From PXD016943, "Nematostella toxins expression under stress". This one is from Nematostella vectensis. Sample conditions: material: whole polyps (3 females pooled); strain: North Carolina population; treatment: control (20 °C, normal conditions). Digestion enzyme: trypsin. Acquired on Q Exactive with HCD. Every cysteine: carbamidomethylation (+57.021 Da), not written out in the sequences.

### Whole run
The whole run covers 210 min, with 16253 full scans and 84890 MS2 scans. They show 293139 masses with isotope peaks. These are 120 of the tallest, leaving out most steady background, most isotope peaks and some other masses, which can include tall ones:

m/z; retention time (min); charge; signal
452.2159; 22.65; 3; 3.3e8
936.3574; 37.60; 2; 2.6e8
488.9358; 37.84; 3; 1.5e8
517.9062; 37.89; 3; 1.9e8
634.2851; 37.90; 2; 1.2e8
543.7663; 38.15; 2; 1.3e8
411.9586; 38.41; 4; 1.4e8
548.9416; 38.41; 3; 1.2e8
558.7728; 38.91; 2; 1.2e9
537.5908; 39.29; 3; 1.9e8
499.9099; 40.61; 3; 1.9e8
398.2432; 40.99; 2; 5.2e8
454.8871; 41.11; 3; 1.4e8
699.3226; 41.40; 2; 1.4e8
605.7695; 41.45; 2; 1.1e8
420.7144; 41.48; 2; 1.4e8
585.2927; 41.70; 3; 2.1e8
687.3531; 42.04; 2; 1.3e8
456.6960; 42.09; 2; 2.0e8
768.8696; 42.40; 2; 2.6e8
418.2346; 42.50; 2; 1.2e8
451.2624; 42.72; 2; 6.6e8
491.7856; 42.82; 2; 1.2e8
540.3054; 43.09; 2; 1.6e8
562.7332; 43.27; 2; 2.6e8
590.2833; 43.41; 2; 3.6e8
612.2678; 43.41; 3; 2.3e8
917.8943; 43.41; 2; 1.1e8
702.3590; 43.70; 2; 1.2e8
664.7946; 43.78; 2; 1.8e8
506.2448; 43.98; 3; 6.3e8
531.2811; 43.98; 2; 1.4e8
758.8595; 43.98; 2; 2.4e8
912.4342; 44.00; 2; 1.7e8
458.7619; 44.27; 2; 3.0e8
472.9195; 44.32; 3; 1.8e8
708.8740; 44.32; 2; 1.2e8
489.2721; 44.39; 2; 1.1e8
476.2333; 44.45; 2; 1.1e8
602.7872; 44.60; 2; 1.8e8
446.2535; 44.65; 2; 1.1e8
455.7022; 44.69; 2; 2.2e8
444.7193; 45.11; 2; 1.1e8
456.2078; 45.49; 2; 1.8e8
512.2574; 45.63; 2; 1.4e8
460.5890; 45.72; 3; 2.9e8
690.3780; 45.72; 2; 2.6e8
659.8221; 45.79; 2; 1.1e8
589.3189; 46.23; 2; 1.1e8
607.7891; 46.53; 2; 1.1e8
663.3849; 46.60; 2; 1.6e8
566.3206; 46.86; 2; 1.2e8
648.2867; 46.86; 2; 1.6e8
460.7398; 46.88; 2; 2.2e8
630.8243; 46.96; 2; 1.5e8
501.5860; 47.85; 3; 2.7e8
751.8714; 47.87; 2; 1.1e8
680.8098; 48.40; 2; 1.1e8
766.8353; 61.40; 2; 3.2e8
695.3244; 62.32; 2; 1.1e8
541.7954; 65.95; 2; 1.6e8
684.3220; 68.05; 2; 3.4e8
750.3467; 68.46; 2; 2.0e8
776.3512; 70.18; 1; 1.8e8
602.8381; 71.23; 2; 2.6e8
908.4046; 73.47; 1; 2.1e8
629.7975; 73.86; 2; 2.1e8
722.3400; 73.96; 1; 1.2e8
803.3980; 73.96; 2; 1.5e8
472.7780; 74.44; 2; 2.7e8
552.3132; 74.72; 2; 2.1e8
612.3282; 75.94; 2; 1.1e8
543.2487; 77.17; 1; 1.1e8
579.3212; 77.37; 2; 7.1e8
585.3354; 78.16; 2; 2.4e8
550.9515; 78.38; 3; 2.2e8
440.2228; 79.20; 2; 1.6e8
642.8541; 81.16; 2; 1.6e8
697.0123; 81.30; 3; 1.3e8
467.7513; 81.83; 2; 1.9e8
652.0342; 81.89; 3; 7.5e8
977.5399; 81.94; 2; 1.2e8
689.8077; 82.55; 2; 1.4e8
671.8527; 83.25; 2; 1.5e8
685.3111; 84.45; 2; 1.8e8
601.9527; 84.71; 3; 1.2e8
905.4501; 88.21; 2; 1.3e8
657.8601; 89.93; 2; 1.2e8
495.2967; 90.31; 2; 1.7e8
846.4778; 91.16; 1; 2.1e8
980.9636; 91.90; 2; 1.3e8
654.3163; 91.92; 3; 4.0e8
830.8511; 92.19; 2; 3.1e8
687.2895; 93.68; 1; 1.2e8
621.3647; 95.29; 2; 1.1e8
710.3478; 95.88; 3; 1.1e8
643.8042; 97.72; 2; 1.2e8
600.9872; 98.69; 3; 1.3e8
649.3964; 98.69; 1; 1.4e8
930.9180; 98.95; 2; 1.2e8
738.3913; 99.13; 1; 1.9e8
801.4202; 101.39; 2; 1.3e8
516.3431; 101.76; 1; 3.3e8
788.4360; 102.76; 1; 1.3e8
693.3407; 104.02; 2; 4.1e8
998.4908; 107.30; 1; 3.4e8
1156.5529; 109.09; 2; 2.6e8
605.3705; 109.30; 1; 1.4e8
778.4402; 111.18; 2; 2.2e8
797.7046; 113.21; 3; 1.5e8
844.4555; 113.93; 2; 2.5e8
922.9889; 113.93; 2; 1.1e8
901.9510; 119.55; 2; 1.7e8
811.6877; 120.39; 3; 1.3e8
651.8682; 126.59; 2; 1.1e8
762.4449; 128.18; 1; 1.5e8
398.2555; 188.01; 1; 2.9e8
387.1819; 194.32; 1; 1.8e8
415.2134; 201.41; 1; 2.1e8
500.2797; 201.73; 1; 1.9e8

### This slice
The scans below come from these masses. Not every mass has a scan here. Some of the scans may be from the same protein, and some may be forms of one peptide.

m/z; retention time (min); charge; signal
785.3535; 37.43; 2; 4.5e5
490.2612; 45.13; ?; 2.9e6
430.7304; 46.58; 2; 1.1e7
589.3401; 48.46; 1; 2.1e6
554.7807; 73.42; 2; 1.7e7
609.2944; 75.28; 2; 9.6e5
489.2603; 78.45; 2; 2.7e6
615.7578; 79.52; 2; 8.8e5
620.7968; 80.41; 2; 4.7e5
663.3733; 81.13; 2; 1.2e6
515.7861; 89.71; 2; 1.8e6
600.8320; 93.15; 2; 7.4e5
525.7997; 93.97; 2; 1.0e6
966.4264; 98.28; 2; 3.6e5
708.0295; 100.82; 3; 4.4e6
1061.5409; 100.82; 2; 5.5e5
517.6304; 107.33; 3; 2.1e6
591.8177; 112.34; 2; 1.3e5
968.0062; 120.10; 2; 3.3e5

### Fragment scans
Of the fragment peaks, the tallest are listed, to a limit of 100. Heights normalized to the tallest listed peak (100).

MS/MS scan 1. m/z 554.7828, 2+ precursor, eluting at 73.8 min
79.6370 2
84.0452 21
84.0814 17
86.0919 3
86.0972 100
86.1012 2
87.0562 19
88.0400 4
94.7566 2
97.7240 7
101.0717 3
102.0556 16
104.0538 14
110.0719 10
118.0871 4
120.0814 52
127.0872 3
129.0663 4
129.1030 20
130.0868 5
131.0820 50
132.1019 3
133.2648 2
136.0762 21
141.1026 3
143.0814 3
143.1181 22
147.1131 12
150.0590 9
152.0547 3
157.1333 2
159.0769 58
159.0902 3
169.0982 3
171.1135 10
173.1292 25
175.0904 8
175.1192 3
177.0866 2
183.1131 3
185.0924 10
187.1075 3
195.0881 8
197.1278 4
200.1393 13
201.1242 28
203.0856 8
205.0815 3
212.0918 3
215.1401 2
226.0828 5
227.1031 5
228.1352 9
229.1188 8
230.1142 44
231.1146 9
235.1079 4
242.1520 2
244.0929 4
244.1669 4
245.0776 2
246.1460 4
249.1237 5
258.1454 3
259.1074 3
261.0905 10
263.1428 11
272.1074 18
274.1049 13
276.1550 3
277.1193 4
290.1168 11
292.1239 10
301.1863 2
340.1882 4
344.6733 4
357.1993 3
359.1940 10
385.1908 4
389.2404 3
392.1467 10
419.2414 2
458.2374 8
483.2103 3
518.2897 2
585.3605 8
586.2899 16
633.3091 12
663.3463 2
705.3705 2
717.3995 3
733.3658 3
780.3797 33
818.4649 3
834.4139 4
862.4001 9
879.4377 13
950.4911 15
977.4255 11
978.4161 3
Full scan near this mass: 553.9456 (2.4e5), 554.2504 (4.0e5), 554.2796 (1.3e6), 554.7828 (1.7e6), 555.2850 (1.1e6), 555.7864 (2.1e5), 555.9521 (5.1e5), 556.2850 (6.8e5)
Annotation: 147.1131: y1 +K | 276.1550: y2 +E | 389.2404: y3 +I | 633.3091: y5 +DE | 780.3797: y6 +F | 950.4911: y8 +AV | 159.0769: b2 +SA | 230.1142: b3 +A | 129.1030: y1-H2O | 130.0868: y1-NH3 | 258.1454: y2-H2O | 458.2374: b5-H2O | 131.0820: a2 | 143.0814: int(AA) | 143.1181: int(AV-CO) | 171.1135: int(AV) | 242.1520: int(AAV) | 245.0776: int(DE) | 392.1467: int(FDE) | 84.0452: imm(E-H2O) | 84.0814: imm(K-NH3) | 86.0972: imm(L/I) | 88.0400: imm(D) | 102.0556: imm(E) | 120.0814: imm(F)
Sequence: SAAVFDEIEK (confidence 99%)
From: Sterol carrier protein 2 (NEMVEDRAFT_v1g207642, A7S6P2)

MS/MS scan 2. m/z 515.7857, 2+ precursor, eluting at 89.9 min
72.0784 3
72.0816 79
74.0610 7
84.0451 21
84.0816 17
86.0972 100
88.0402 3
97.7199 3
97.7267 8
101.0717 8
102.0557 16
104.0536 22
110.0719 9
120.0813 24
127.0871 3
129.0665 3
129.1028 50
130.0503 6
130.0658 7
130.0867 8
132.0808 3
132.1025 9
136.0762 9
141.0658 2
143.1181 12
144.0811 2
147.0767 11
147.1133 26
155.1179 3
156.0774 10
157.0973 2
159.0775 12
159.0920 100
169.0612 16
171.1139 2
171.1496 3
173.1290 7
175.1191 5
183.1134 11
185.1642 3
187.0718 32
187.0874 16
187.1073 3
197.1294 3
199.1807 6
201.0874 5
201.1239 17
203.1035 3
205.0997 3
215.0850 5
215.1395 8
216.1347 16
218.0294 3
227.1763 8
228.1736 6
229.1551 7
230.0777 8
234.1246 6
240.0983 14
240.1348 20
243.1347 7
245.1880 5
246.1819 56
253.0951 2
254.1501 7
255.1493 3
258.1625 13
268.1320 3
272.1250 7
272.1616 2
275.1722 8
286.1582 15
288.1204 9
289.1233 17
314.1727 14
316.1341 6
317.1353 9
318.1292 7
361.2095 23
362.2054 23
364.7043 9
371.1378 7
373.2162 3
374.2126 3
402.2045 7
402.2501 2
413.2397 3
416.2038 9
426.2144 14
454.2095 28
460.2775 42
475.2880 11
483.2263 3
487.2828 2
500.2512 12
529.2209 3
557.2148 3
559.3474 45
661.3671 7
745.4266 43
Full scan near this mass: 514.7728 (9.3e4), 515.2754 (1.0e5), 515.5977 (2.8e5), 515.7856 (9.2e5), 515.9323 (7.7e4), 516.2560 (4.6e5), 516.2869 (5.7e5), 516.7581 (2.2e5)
Annotation: 147.1133: y1 +K | 246.1819: y2 +V | 361.2095: y3 +D | 460.2775: y4 +V | 559.3474: y5 +V | 745.4266: y6 +W | 373.2162: y6^2+ | 187.0718: b2 +EG | 129.1028: y1-H2O | 130.0867: y1-NH3 | 228.1736: y2-H2O | 229.1551: y2-NH3 | 364.7043: y6-NH3^2+ | 169.0612: b2-H2O | 268.1320: b3-H2O | 454.2095: b4-H2O | 102.0557: a1 | 159.0775: a2 | 157.0973: int(GV) | 258.1625: int(VW-CO) | 286.1582: int(VW) | 314.1727: int(VVD) | 413.2397: int(VVDV) | 500.2512: int(WVVD) | 72.0816: imm(V) | 84.0451: imm(E-H2O) | 84.0816: imm(K-NH3) | 88.0402: imm(D) | 159.0920: imm(W)
Sequence: EGVWVVDVK (confidence 99%)
From: Sterol carrier protein 2 (NEMVEDRAFT_v1g207642, A7S6P2)

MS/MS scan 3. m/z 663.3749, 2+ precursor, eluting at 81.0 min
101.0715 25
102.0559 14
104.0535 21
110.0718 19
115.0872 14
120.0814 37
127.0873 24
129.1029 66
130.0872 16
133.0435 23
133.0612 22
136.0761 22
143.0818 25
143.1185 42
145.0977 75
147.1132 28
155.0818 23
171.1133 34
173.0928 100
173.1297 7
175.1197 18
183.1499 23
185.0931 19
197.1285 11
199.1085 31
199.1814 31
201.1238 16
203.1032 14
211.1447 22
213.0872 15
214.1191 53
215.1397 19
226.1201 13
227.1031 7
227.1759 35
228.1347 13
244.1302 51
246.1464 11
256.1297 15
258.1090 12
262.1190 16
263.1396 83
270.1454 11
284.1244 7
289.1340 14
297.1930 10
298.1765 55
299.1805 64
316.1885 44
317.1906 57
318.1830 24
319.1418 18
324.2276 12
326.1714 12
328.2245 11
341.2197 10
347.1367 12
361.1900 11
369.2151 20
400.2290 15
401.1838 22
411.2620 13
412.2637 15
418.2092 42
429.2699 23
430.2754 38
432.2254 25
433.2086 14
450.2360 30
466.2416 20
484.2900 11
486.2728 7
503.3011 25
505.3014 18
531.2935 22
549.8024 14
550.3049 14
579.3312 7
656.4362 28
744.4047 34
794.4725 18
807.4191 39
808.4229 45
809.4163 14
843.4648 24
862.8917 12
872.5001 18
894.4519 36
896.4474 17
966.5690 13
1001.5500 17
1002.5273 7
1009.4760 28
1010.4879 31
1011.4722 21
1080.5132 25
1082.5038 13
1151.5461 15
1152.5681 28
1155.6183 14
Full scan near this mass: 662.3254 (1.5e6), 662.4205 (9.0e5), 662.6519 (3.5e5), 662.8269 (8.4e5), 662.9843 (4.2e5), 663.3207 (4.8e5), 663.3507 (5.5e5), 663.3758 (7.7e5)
Annotation: 147.1132: y1 +K | 656.4362: y6 | 872.5001: y8 +DT | 1001.5500: y9 +E | 549.8024: y10^2+ +P | 1155.6183: y11 +G | 171.1133: b2 +AV | 228.1347: b3 +G | 129.1029: y1-H2O | 130.0872: y1-NH3 | 143.1185: a2 | 102.0559: imm(E) | 550.3049: y10^2+ 13C
Sequence: AVGPEDTPSVILK (confidence 80%)
From: non-specific serine/threonine protein kinase (NEMVEDRAFT_v1g135493, A7SWM6), if the peptide is right

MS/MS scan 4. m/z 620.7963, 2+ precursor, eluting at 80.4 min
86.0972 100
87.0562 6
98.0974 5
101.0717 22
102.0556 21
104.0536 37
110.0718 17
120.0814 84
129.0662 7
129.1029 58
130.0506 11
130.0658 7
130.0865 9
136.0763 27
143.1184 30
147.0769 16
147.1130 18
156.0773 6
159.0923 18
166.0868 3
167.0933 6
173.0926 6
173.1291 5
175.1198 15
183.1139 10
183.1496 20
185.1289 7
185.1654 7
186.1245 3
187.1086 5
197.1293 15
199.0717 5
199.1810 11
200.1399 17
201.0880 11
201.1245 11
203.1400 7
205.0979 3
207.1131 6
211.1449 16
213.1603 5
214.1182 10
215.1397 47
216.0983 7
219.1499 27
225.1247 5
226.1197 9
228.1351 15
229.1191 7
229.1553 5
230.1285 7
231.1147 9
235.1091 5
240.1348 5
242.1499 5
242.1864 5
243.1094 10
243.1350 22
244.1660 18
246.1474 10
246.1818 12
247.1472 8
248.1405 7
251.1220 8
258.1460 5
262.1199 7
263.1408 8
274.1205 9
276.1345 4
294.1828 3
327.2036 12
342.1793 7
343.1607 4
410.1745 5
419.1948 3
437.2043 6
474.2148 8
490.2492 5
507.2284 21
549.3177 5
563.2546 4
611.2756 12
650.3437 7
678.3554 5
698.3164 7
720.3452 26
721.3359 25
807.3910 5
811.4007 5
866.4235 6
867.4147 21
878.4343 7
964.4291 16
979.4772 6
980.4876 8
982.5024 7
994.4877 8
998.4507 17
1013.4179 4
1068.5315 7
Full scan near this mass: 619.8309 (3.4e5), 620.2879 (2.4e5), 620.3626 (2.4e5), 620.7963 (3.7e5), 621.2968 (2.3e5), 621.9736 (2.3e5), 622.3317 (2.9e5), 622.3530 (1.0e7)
Annotation: 147.1130: y1 +K | 246.1818: y2 +V | 490.2492: y4 +ED | 720.3452: y6 +TE | 867.4147: y7 +F | 998.4507: y8 +M | 243.1350: b2 +EI | 129.1029: y1-H2O | 130.0865: y1-NH3 | 229.1553: y2-NH3 | 225.1247: b2-H2O | 102.0556: a1 | 215.1397: a2 | 86.0972: imm(L/I) | 104.0536: imm(M) | 120.0814: imm(F)
Sequence: EIMFTEEDVK (confidence 99%)
From: non-specific serine/threonine protein kinase (NEMVEDRAFT_v1g135493, A7SWM6)

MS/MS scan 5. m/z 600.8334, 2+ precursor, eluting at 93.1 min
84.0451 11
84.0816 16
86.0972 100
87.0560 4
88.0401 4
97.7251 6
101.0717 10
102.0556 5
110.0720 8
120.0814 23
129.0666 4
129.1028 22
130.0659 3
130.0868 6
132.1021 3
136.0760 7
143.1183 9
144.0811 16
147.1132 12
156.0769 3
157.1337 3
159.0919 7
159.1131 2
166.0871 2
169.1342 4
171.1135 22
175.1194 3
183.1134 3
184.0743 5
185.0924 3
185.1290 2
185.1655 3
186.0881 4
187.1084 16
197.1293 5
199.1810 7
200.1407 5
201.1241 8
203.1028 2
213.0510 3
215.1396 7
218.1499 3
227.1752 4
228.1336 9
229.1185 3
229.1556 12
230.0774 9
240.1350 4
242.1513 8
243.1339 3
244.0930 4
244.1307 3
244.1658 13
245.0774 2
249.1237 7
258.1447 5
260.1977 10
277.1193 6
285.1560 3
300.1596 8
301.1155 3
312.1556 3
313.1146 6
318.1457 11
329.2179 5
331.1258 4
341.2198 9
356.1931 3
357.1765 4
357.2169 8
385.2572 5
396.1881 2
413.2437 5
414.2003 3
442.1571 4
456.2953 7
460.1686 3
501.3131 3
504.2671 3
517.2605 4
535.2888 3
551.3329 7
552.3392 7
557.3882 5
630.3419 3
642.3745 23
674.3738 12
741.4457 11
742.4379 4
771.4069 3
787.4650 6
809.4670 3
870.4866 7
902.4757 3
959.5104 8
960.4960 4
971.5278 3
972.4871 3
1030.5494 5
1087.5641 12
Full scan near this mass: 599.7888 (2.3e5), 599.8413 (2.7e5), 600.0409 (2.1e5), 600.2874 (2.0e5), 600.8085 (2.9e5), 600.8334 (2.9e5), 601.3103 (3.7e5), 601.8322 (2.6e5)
Annotation: 147.1132: y1 +K | 260.1977: y2 +I | 504.2671: y4 +ED | 674.3738: y6 +GI | 787.4650: y7 +L | 902.4757: y8 +D | 959.5104: y9 +G | 1030.5494: y10 +A | 1087.5641: y11 +G | 171.1135: b2 +LG | 242.1513: b3 +A | 414.2003: b5 +GD | 129.1028: y1-H2O | 130.0868: y1-NH3 | 357.2169: y3-H2O | 535.2888: y11-H2O^2+ | 396.1881: b5-H2O | 143.1183: a2 | 186.0881: int(GAG) | 244.0930: int(AGD) | 301.1155: int(GAGD) | 357.1765: int(AGDL) | 413.2437: int(LGIE) | 84.0451: imm(E-H2O) | 84.0816: imm(K-NH3) | 86.0972: imm(L/I) | 88.0401: imm(D) | 102.0556: imm(E)
Sequence: LGAGDLGIEDIK (confidence 99%)
From: non-specific serine/threonine protein kinase (NEMVEDRAFT_v1g135493, A7SWM6)

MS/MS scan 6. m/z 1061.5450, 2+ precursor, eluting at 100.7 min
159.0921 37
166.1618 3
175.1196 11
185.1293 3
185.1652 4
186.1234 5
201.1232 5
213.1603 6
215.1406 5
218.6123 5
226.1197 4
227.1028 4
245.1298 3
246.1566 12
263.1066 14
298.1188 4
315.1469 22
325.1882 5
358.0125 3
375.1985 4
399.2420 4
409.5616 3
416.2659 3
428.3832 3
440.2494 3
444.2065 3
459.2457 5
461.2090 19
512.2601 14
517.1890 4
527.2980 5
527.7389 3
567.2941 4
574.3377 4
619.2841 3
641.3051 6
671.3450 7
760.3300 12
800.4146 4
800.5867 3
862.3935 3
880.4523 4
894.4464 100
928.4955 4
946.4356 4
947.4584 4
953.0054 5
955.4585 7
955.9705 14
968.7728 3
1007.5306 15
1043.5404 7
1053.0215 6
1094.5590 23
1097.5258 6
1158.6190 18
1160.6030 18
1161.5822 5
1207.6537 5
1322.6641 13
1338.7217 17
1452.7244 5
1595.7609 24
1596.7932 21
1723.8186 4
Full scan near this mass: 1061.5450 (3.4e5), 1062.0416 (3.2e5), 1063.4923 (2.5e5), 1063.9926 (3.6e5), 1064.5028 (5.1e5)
Annotation: 175.1196: y1 +R | 246.1566: y2 +A | 375.1985: y3 +E | 512.2601: y4 +H | 641.3051: y5 +E | 894.4464: y8 +PGV | 1007.5306: y9 +L | 1094.5590: y10 +S | 1207.6537: y11 +L | 1322.6641: y12 +D | 1595.7609: y15 +GSE | 1723.8186: y16 +Q | 955.4585: y17^2+ +W | 213.1603: b2 +VL | 399.2420: b3 +W | 527.2980: b4 +Q | 671.3450: b6 +GS | 567.2941: b5-NH3 | 1097.5258: b10-H2O | 185.1652: a2 | 1053.0215: prec-NH3^2+ | 201.1232: int(LS) | 315.1469: int(WQ) | 159.0921: imm(W)
Sequence: VLWQGSEDLSLPGVEHEAR (confidence 99%)
From: Phosphodiesterase delta-like protein (NEMVEDRAFT_v1g189274, A7SFK7)

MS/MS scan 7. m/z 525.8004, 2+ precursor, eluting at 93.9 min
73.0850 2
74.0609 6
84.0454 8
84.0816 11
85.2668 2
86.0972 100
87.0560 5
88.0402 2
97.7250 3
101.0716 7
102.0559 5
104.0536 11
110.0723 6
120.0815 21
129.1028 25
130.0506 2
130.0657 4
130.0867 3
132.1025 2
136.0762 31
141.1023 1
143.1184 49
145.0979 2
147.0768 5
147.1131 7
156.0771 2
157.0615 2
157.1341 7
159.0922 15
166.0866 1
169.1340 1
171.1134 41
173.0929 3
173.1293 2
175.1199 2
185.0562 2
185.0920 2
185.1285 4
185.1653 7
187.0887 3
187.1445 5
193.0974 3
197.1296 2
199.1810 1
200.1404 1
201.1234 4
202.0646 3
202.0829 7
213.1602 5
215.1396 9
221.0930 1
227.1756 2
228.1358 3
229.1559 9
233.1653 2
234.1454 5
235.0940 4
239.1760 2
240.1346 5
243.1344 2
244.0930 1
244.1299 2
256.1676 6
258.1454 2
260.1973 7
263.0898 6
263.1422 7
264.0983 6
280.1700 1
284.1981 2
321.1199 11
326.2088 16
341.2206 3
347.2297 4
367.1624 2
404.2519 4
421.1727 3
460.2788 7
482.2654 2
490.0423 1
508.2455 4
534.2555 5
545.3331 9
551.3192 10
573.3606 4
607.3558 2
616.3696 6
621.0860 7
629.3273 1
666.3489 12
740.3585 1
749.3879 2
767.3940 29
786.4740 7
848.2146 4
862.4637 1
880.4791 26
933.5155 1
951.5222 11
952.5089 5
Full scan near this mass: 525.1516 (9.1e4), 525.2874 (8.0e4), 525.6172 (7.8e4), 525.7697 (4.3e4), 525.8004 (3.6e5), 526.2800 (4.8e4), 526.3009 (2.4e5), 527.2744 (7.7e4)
Annotation: 147.1131: y1 +K | 234.1454: y2 +S | 347.2297: y3 +L | 404.2519: y4 +G | 551.3192: y5 +F | 666.3489: y6 +D | 767.3940: y7 +T | 880.4791: y8 +L | 951.5222: y9 +A | 171.1134: b2 +VA | 284.1981: b3 +L | 129.1028: y1-H2O | 130.0867: y1-NH3 | 749.3879: y7-H2O | 862.4637: y8-H2O | 933.5155: y9-H2O | 482.2654: b5-H2O | 629.3273: b6-H2O | 143.1184: a2 | 157.1341: int(AL-CO) | 173.1293: int(LS-CO) | 185.1285: int(AL) | 187.1445: int(LT-CO) | 197.1296: int(LT-H2O) | 201.1234: int(LS) | 215.1396: int(LT) | 240.1346: int(GLS-H2O) | 258.1454: int(GLS) | 421.1727: int(TDFG) | 74.0609: imm(T) | 84.0816: imm(K-NH3) | 86.0972: imm(L/I) | 88.0402: imm(D) | 120.0815: imm(F)
Sequence: VALTDFGLSK (confidence 99%)
From: non-specific serine/threonine protein kinase (NEMVEDRAFT_v1g135493, A7SWM6)

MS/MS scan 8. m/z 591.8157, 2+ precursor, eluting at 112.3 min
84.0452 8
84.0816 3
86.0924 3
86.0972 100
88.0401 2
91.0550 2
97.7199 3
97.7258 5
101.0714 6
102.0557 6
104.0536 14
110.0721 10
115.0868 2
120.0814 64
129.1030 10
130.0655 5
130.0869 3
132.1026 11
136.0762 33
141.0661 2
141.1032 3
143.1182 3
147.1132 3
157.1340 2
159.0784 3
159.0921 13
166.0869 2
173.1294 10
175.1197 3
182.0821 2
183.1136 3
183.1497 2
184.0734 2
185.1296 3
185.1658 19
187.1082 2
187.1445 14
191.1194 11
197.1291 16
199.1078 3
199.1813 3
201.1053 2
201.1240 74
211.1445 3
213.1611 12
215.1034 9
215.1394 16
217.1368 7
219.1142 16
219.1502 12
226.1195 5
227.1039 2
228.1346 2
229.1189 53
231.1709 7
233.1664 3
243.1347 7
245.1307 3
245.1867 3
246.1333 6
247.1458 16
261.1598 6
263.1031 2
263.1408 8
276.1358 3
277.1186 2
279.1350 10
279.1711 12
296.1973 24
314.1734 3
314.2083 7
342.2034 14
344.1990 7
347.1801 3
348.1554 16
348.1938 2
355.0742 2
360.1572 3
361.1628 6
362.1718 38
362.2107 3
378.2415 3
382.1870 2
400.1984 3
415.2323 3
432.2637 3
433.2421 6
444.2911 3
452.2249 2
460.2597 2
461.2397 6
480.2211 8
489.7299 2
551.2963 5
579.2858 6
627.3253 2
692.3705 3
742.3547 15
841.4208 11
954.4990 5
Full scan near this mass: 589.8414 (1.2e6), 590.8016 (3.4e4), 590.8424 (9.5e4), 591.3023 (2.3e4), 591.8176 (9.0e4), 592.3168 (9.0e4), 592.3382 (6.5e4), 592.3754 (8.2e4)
Annotation: 166.0869: y1 +F | 263.1408: y2 +P | 400.1984: y3 +H | 627.3253: y5 +VQ | 742.3547: y6 +D | 841.4208: y7 +V | 954.4990: y8 +L | 229.1189: b2 +DI | 342.2034: b3 +L | 245.1307: y2-H2O | 382.1870: y3-H2O | 88.0401: a1 | 201.1240: a2 | 314.2083: a3 | 185.1658: int(LV-CO) | 187.1082: int(VD-CO) | 213.1611: int(LV) | 215.1034: int(VD) | 228.1346: int(VQ) | 314.1734: int(VDV) | 480.2211: int(DVQH) | 84.0452: imm(Q-NH3) | 86.0972: imm(L/I) | 101.0714: imm(Q) | 110.0721: imm(H) | 120.0814: imm(F)
Sequence: DILVDVQHPF (confidence 99%)
From: non-specific serine/threonine protein kinase (NEMVEDRAFT_v1g135493, A7SWM6)

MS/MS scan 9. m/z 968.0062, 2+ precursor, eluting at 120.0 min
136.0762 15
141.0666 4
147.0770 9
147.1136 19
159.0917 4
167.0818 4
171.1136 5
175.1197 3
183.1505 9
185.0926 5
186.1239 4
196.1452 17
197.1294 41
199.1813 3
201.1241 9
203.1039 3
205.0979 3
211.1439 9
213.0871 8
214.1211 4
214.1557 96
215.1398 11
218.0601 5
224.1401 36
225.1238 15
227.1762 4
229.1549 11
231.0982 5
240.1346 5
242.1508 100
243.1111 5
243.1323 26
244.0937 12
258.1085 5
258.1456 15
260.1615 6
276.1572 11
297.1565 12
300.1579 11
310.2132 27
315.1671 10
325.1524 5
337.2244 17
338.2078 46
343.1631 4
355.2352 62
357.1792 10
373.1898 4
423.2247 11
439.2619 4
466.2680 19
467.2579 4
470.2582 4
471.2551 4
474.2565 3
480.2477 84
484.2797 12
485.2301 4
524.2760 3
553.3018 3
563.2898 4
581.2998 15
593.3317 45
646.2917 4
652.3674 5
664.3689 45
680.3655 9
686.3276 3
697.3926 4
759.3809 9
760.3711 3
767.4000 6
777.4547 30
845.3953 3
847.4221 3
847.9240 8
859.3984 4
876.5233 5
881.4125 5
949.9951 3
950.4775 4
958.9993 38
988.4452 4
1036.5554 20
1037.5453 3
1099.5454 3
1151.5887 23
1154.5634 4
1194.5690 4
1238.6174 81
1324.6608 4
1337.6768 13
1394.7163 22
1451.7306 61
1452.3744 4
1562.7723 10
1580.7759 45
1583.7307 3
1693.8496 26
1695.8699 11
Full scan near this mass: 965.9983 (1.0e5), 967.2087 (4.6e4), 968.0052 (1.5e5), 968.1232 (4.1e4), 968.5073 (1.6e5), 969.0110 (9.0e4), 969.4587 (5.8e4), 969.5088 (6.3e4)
Annotation: 147.1136: y1 +K | 276.1572: y2 +E | 423.2247: y3 +F | 480.2477: y4 +G | 593.3317: y5 +L | 664.3689: y6 +A | 777.4547: y7 +L | 876.5233: y8 +V | 1036.5554: y9 +C | 1151.5887: y10 +D | 1238.6174: y11 +S | 1337.6768: y12 +V | 1394.7163: y13 +G | 1451.7306: y14 +G | 1580.7759: y15 +E | 1693.8496: y16 +I | 847.4221: y16^2+ | 242.1508: b2 +QL | 355.2352: b3 +I | 484.2797: b4 +E | 697.3926: b7 +GGV | 258.1456: y2-H2O | 1562.7723: y15-H2O | 224.1401: b2-H2O | 225.1238: b2-NH3 | 337.2244: b3-H2O | 338.2078: b3-NH3 | 466.2680: b4-H2O | 467.2579: b4-NH3 | 524.2760: b5-NH3 | 581.2998: b6-NH3 | 680.3655: b7-NH3 | 767.4000: b8-NH3 | 1324.6608: b13-H2O | 214.1557: a2 | 958.9993: prec-H2O^2+ | 171.1136: int(LG) | 199.1813: int(LI-CO) | 205.0979: int(GF) | 214.1211: int(GGV) | 227.1762: int(LI) | 244.0937: int(EGG) | 300.1579: int(IEG) | 343.1631: int(EGGV) | 357.1792: int(IEGG) | 373.1898: int(CVL)
Sequence: QLIEGGVSDCVLALGFEK (confidence 99%)
From: Sterol carrier protein 2 (NEMVEDRAFT_v1g207642, A7S6P2)

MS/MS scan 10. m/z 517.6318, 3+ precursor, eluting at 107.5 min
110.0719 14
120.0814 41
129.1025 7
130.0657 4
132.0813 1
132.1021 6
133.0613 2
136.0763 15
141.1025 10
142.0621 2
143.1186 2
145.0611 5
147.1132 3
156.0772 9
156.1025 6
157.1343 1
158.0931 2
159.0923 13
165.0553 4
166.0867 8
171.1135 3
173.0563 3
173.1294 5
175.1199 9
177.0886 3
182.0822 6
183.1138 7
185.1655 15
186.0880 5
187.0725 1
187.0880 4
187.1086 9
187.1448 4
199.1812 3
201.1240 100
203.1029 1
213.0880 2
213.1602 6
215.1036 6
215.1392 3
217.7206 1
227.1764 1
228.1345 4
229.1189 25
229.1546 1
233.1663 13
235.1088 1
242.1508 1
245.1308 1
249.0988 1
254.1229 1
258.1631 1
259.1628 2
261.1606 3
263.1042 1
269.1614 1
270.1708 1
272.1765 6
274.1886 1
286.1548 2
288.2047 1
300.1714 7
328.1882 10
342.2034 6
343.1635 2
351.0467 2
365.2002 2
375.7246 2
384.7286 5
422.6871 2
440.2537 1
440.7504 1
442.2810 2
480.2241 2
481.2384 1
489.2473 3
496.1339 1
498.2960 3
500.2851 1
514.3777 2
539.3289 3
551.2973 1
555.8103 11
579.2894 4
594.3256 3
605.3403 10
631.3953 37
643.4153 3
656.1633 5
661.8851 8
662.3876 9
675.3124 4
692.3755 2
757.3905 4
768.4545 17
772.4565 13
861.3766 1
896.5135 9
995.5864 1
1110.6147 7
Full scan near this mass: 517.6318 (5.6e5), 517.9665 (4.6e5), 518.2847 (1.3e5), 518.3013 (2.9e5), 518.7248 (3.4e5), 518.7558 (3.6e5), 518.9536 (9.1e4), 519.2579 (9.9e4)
Relative to scan 8, the neutral mass is about 368.26 Da heavier. Shared peaks include scan 8's b2 and b3. Moved by the same mass: scan 8's y2 to 631.3953 (y5 here), y3 to 768.4545 (y6 here), y5 to 995.5864 (y8 here), y6 to 1110.6147 (y9 here).
Annotation: 175.1199: y1 +R | 274.1886: y2 +V | 631.3953: y5 +PFI | 768.4545: y6 +H | 384.7286: y6^2+ | 896.5135: y7 +Q | 995.5864: y8 +V | 498.2960: y8^2+ | 1110.6147: y9 +D | 555.8103: y9^2+ | 605.3403: y10^2+ +V | 661.8851: y11^2+ +L | 229.1189: b2 +DI | 342.2034: b3 +L | 158.0931: y1-NH3 | 259.1628: y4-NH3^2+ | 201.1240: a2 | 185.1655: int(LV-CO) | 187.1086: int(VD-CO) | 199.1812: int(IL-CO) | 213.1602: int(LV) | 215.1036: int(VD) | 227.1764: int(IL) | 228.1345: int(VQ) | 233.1663: int(FI-CO) | 245.1308: int(PF) | 261.1606: int(FI) | 328.1882: int(LVD) | 343.1635: int(DVQ) | 480.2241: int(DVQH) | 110.0719: imm(H) | 120.0814: imm(F) | 662.3876: y11^2+ 13C
Sequence: DILVDVQHPFIVR (confidence 99%)
From: non-specific serine/threonine protein kinase (NEMVEDRAFT_v1g135493, A7SWM6)

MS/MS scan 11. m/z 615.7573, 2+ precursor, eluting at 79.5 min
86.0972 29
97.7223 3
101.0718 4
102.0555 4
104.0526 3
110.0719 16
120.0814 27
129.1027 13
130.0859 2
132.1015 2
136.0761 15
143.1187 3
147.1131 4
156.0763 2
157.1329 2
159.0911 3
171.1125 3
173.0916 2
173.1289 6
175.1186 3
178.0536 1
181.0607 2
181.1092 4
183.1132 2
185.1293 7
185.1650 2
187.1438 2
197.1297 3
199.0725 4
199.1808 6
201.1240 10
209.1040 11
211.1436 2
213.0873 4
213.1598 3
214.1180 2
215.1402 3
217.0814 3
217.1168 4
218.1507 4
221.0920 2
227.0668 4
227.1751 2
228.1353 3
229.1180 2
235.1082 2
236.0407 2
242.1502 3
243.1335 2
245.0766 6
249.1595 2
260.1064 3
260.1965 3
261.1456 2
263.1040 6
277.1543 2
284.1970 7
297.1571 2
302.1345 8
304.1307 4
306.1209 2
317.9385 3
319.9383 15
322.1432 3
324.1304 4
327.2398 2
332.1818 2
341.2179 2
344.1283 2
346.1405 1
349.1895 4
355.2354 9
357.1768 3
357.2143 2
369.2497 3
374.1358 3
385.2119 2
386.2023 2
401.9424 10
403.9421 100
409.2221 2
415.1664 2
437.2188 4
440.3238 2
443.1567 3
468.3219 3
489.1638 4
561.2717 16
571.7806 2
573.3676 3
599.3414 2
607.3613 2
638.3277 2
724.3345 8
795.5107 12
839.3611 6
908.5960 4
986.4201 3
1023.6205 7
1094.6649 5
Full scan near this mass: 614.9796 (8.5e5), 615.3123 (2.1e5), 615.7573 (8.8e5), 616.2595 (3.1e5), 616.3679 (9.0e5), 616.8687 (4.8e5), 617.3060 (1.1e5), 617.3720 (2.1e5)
Annotation: 147.1131: y1 +K | 218.1507: y2 +A | 349.1895: y3 +M | 561.2717: y5 +PD | 724.3345: y6 +Y | 839.3611: y7 +D | 986.4201: y8 +F | 245.0766: b2 +ED | 129.1027: y1-H2O | 130.0859: y1-NH3 | 201.1240: y2-NH3 | 227.0668: b2-H2O | 374.1358: b3-H2O | 489.1638: b4-H2O | 102.0555: a1 | 217.0814: a2 | 344.1283: int(PDM) | 415.1664: int(PDMA) | 104.0526: imm(M) | 120.0814: imm(F) | 136.0761: imm(Y)
Sequence: EDFDYPDMAK (confidence 99%)
From: Sterol carrier protein 2 (NEMVEDRAFT_v1g207642, A7S6P2)

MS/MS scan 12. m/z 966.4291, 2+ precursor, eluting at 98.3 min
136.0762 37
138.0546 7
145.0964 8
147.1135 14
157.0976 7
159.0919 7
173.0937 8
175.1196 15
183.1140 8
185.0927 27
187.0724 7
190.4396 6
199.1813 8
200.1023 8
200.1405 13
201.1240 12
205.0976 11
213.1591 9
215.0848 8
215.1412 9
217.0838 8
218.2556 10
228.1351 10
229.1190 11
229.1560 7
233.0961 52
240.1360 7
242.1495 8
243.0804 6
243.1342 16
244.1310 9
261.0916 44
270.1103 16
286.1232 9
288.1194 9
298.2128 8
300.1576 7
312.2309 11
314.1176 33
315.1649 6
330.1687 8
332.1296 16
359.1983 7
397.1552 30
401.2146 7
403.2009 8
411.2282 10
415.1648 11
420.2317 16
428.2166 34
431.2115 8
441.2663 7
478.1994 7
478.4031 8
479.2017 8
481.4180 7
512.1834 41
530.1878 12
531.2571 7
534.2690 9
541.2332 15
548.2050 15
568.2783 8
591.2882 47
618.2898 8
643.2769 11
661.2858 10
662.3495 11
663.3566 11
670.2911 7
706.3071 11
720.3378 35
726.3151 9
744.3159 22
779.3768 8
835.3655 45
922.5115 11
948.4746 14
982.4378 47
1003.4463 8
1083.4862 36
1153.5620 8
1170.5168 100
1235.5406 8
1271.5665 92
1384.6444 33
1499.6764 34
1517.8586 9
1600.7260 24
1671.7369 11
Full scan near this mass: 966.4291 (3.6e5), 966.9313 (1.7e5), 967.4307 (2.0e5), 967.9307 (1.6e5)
Annotation: 147.1135: y1 +K | 420.2317: y3 +CI | 534.2690: y4 +N | 591.2882: y5 +G | 720.3378: y6 +E | 835.3655: y7 +D | 982.4378: y8 +F | 1083.4862: y9 +T | 1170.5168: y10 +S | 1271.5665: y11 +T | 1384.6444: y12 +L | 1499.6764: y13 +D | 1600.7260: y14 +T | 261.0916: b2 +EM | 332.1296: b3 +A | 548.2050: b5 +TD | 661.2858: b6 +L | 403.2009: y3-NH3 | 243.0804: b2-H2O | 314.1176: b3-H2O | 415.1648: b4-H2O | 530.1878: b5-H2O | 643.2769: b6-H2O | 233.0961: a2 | 145.0964: int(AT-CO) | 173.0937: int(AT) | 187.0724: int(EG) | 201.1240: int(DL-CO) | 215.1412: int(LT) | 217.0838: int(TD) | 229.1190: int(DL) | 270.1103: int(ATD-H2O) | 288.1194: int(ATD) | 330.1687: int(TDL)
Sequence: EMATDLTSTFDEGNCIK (confidence 99%)
From: Sterol carrier protein 2 (NEMVEDRAFT_v1g207642, A7S6P2)

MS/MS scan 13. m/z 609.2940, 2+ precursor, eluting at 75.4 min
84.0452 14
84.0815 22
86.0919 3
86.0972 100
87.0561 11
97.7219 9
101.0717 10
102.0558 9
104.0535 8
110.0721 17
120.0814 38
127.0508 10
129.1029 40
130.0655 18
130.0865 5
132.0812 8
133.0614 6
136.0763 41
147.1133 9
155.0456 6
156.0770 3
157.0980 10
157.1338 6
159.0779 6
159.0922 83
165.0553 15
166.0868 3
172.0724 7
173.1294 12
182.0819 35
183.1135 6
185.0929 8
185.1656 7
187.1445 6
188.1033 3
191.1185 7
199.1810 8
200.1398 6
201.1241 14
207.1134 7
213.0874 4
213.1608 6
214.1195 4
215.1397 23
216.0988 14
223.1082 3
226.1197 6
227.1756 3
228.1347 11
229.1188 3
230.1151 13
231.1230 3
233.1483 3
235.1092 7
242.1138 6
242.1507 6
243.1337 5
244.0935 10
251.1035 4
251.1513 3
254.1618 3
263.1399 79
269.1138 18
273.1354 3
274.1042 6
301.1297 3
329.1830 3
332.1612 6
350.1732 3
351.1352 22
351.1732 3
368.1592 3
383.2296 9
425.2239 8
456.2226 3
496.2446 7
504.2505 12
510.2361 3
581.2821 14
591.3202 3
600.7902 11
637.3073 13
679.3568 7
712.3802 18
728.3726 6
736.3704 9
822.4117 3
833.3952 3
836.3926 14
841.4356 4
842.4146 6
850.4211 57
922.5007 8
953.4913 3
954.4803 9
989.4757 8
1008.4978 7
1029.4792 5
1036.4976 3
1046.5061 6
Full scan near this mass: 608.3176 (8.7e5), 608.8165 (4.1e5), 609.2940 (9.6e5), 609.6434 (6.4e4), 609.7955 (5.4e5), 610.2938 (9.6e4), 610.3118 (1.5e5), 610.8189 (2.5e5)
Annotation: none
Sequence: no confident match

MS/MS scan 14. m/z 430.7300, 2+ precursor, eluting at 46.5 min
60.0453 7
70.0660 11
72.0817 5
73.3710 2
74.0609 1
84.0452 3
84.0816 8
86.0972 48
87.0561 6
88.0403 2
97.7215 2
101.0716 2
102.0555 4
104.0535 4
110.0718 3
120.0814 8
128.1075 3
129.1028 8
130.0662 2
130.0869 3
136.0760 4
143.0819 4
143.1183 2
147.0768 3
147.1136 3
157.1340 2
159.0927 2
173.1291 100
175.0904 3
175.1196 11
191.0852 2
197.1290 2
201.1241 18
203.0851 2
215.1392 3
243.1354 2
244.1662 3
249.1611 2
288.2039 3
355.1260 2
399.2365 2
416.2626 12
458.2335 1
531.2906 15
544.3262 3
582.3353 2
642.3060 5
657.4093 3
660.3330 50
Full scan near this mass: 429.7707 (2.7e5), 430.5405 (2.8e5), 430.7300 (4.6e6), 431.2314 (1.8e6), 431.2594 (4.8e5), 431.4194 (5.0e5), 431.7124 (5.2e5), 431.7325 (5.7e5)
Annotation: 175.1196: y1 +R | 288.2039: y2 +I | 416.2626: y3 +Q | 531.2906: y4 +D | 215.1392: b2 +LT | 399.2365: y3-NH3 | 197.1290: b2-H2O | 74.0609: imm(T) | 84.0452: imm(Q-NH3) | 86.0972: imm(L/I) | 88.0403: imm(D) | 101.0716: imm(Q)
Sequence: LTDDQIR (confidence 70%) or VTEQDLR (confidence 5%)
Different peptides fit this precursor.

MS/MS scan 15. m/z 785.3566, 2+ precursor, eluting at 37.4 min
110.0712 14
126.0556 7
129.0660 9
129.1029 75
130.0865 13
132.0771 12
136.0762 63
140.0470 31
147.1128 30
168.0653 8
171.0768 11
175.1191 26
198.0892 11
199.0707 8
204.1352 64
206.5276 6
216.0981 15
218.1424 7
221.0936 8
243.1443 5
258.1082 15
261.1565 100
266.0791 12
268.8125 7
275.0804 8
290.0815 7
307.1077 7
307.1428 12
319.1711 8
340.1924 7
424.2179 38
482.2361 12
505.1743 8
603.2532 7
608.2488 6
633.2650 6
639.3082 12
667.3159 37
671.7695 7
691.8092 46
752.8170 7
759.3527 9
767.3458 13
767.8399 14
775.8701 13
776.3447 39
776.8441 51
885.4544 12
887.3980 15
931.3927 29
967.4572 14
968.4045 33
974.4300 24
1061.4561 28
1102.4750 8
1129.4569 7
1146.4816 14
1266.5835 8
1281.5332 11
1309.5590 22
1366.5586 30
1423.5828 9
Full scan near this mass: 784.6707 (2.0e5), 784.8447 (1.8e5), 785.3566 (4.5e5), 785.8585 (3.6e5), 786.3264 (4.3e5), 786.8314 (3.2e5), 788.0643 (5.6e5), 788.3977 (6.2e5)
Annotation: 147.1128: y1 +K | 204.1352: y2 +G | 261.1565: y3 +G | 424.2179: y4 +Y | 639.3082: y6 +NT | 967.4572: y9 +RGD | 129.0660: b2 +AG | 258.1082: b3 +E | 603.2532: b6 +MVD | 759.3527: b7 +R | 931.3927: b9 +GD | 1146.4816: b11 +NT | 1309.5590: b12 +Y | 1366.5586: b13 +G | 1423.5828: b14 +G | 129.1029: y1-H2O | 130.0865: y1-NH3 | 243.1443: y3-H2O | 1129.4569: b11-NH3 | 776.3447: prec-H2O^2+ | 776.8441: prec-NH3^2+ | 198.0892: int(NT-H2O) | 216.0981: int(NT) | 221.0936: int(YG) | 136.0762: imm(Y)
Sequence: AGEMVDRGDNTYGGK (confidence 99%)
From: Sterol carrier protein 2 (NEMVEDRAFT_v1g207642, A7S6P2)

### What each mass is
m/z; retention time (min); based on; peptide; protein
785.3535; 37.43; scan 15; AGEMVDRGDNTYGGK; Sterol carrier protein 2 (A7S6P2)
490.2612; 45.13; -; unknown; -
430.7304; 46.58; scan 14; LTDDQIR (uncertain); -
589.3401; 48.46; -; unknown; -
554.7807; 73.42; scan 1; SAAVFDEIEK; Sterol carrier protein 2 (A7S6P2)
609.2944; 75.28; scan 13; unknown; -
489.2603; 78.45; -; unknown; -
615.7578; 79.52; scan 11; EDFDYPDMAK; Sterol carrier protein 2 (A7S6P2)
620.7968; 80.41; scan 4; EIMFTEEDVK; non-specific serine/threonine protein kinase (A7SWM6)
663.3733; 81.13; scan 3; AVGPEDTPSVILK (uncertain); non-specific serine/threonine protein kinase (A7SWM6), if the peptide is right
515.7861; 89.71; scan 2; EGVWVVDVK; Sterol carrier protein 2 (A7S6P2)
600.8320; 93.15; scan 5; LGAGDLGIEDIK; non-specific serine/threonine protein kinase (A7SWM6)
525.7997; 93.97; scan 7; VALTDFGLSK; non-specific serine/threonine protein kinase (A7SWM6)
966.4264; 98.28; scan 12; EMATDLTSTFDEGNCIK; Sterol carrier protein 2 (A7S6P2)
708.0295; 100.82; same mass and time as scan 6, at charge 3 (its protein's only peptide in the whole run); VLWQGSEDLSLPGVEHEAR; Phosphodiesterase delta-like protein (A7SFK7) (rests on one peptide)
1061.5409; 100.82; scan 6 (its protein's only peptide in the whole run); VLWQGSEDLSLPGVEHEAR; Phosphodiesterase delta-like protein (A7SFK7) (rests on one peptide)
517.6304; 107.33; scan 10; DILVDVQHPFIVR; non-specific serine/threonine protein kinase (A7SWM6)
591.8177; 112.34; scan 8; DILVDVQHPF; non-specific serine/threonine protein kinase (A7SWM6)
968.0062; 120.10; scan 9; QLIEGGVSDCVLALGFEK; Sterol carrier protein 2 (A7S6P2)

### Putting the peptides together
- Scans 1, 2, 9, 11, 12 and 15: 6 peptides of Sterol carrier protein 2 (NEMVEDRAFT_v1g207642, A7S6P2). These scans cover residues 23-32, 97-114, 250-266, 319-333, 423-432 and 461-469 of its 537 residues.
- Scans 4, 5, 7, 8 and 10: 5 peptides of non-specific serine/threonine protein kinase (NEMVEDRAFT_v1g135493, A7SWM6). These scans cover residues 61-73, 103-112, 148-157 and 251-262 of its 589 residues. Scan 3 may belong here too.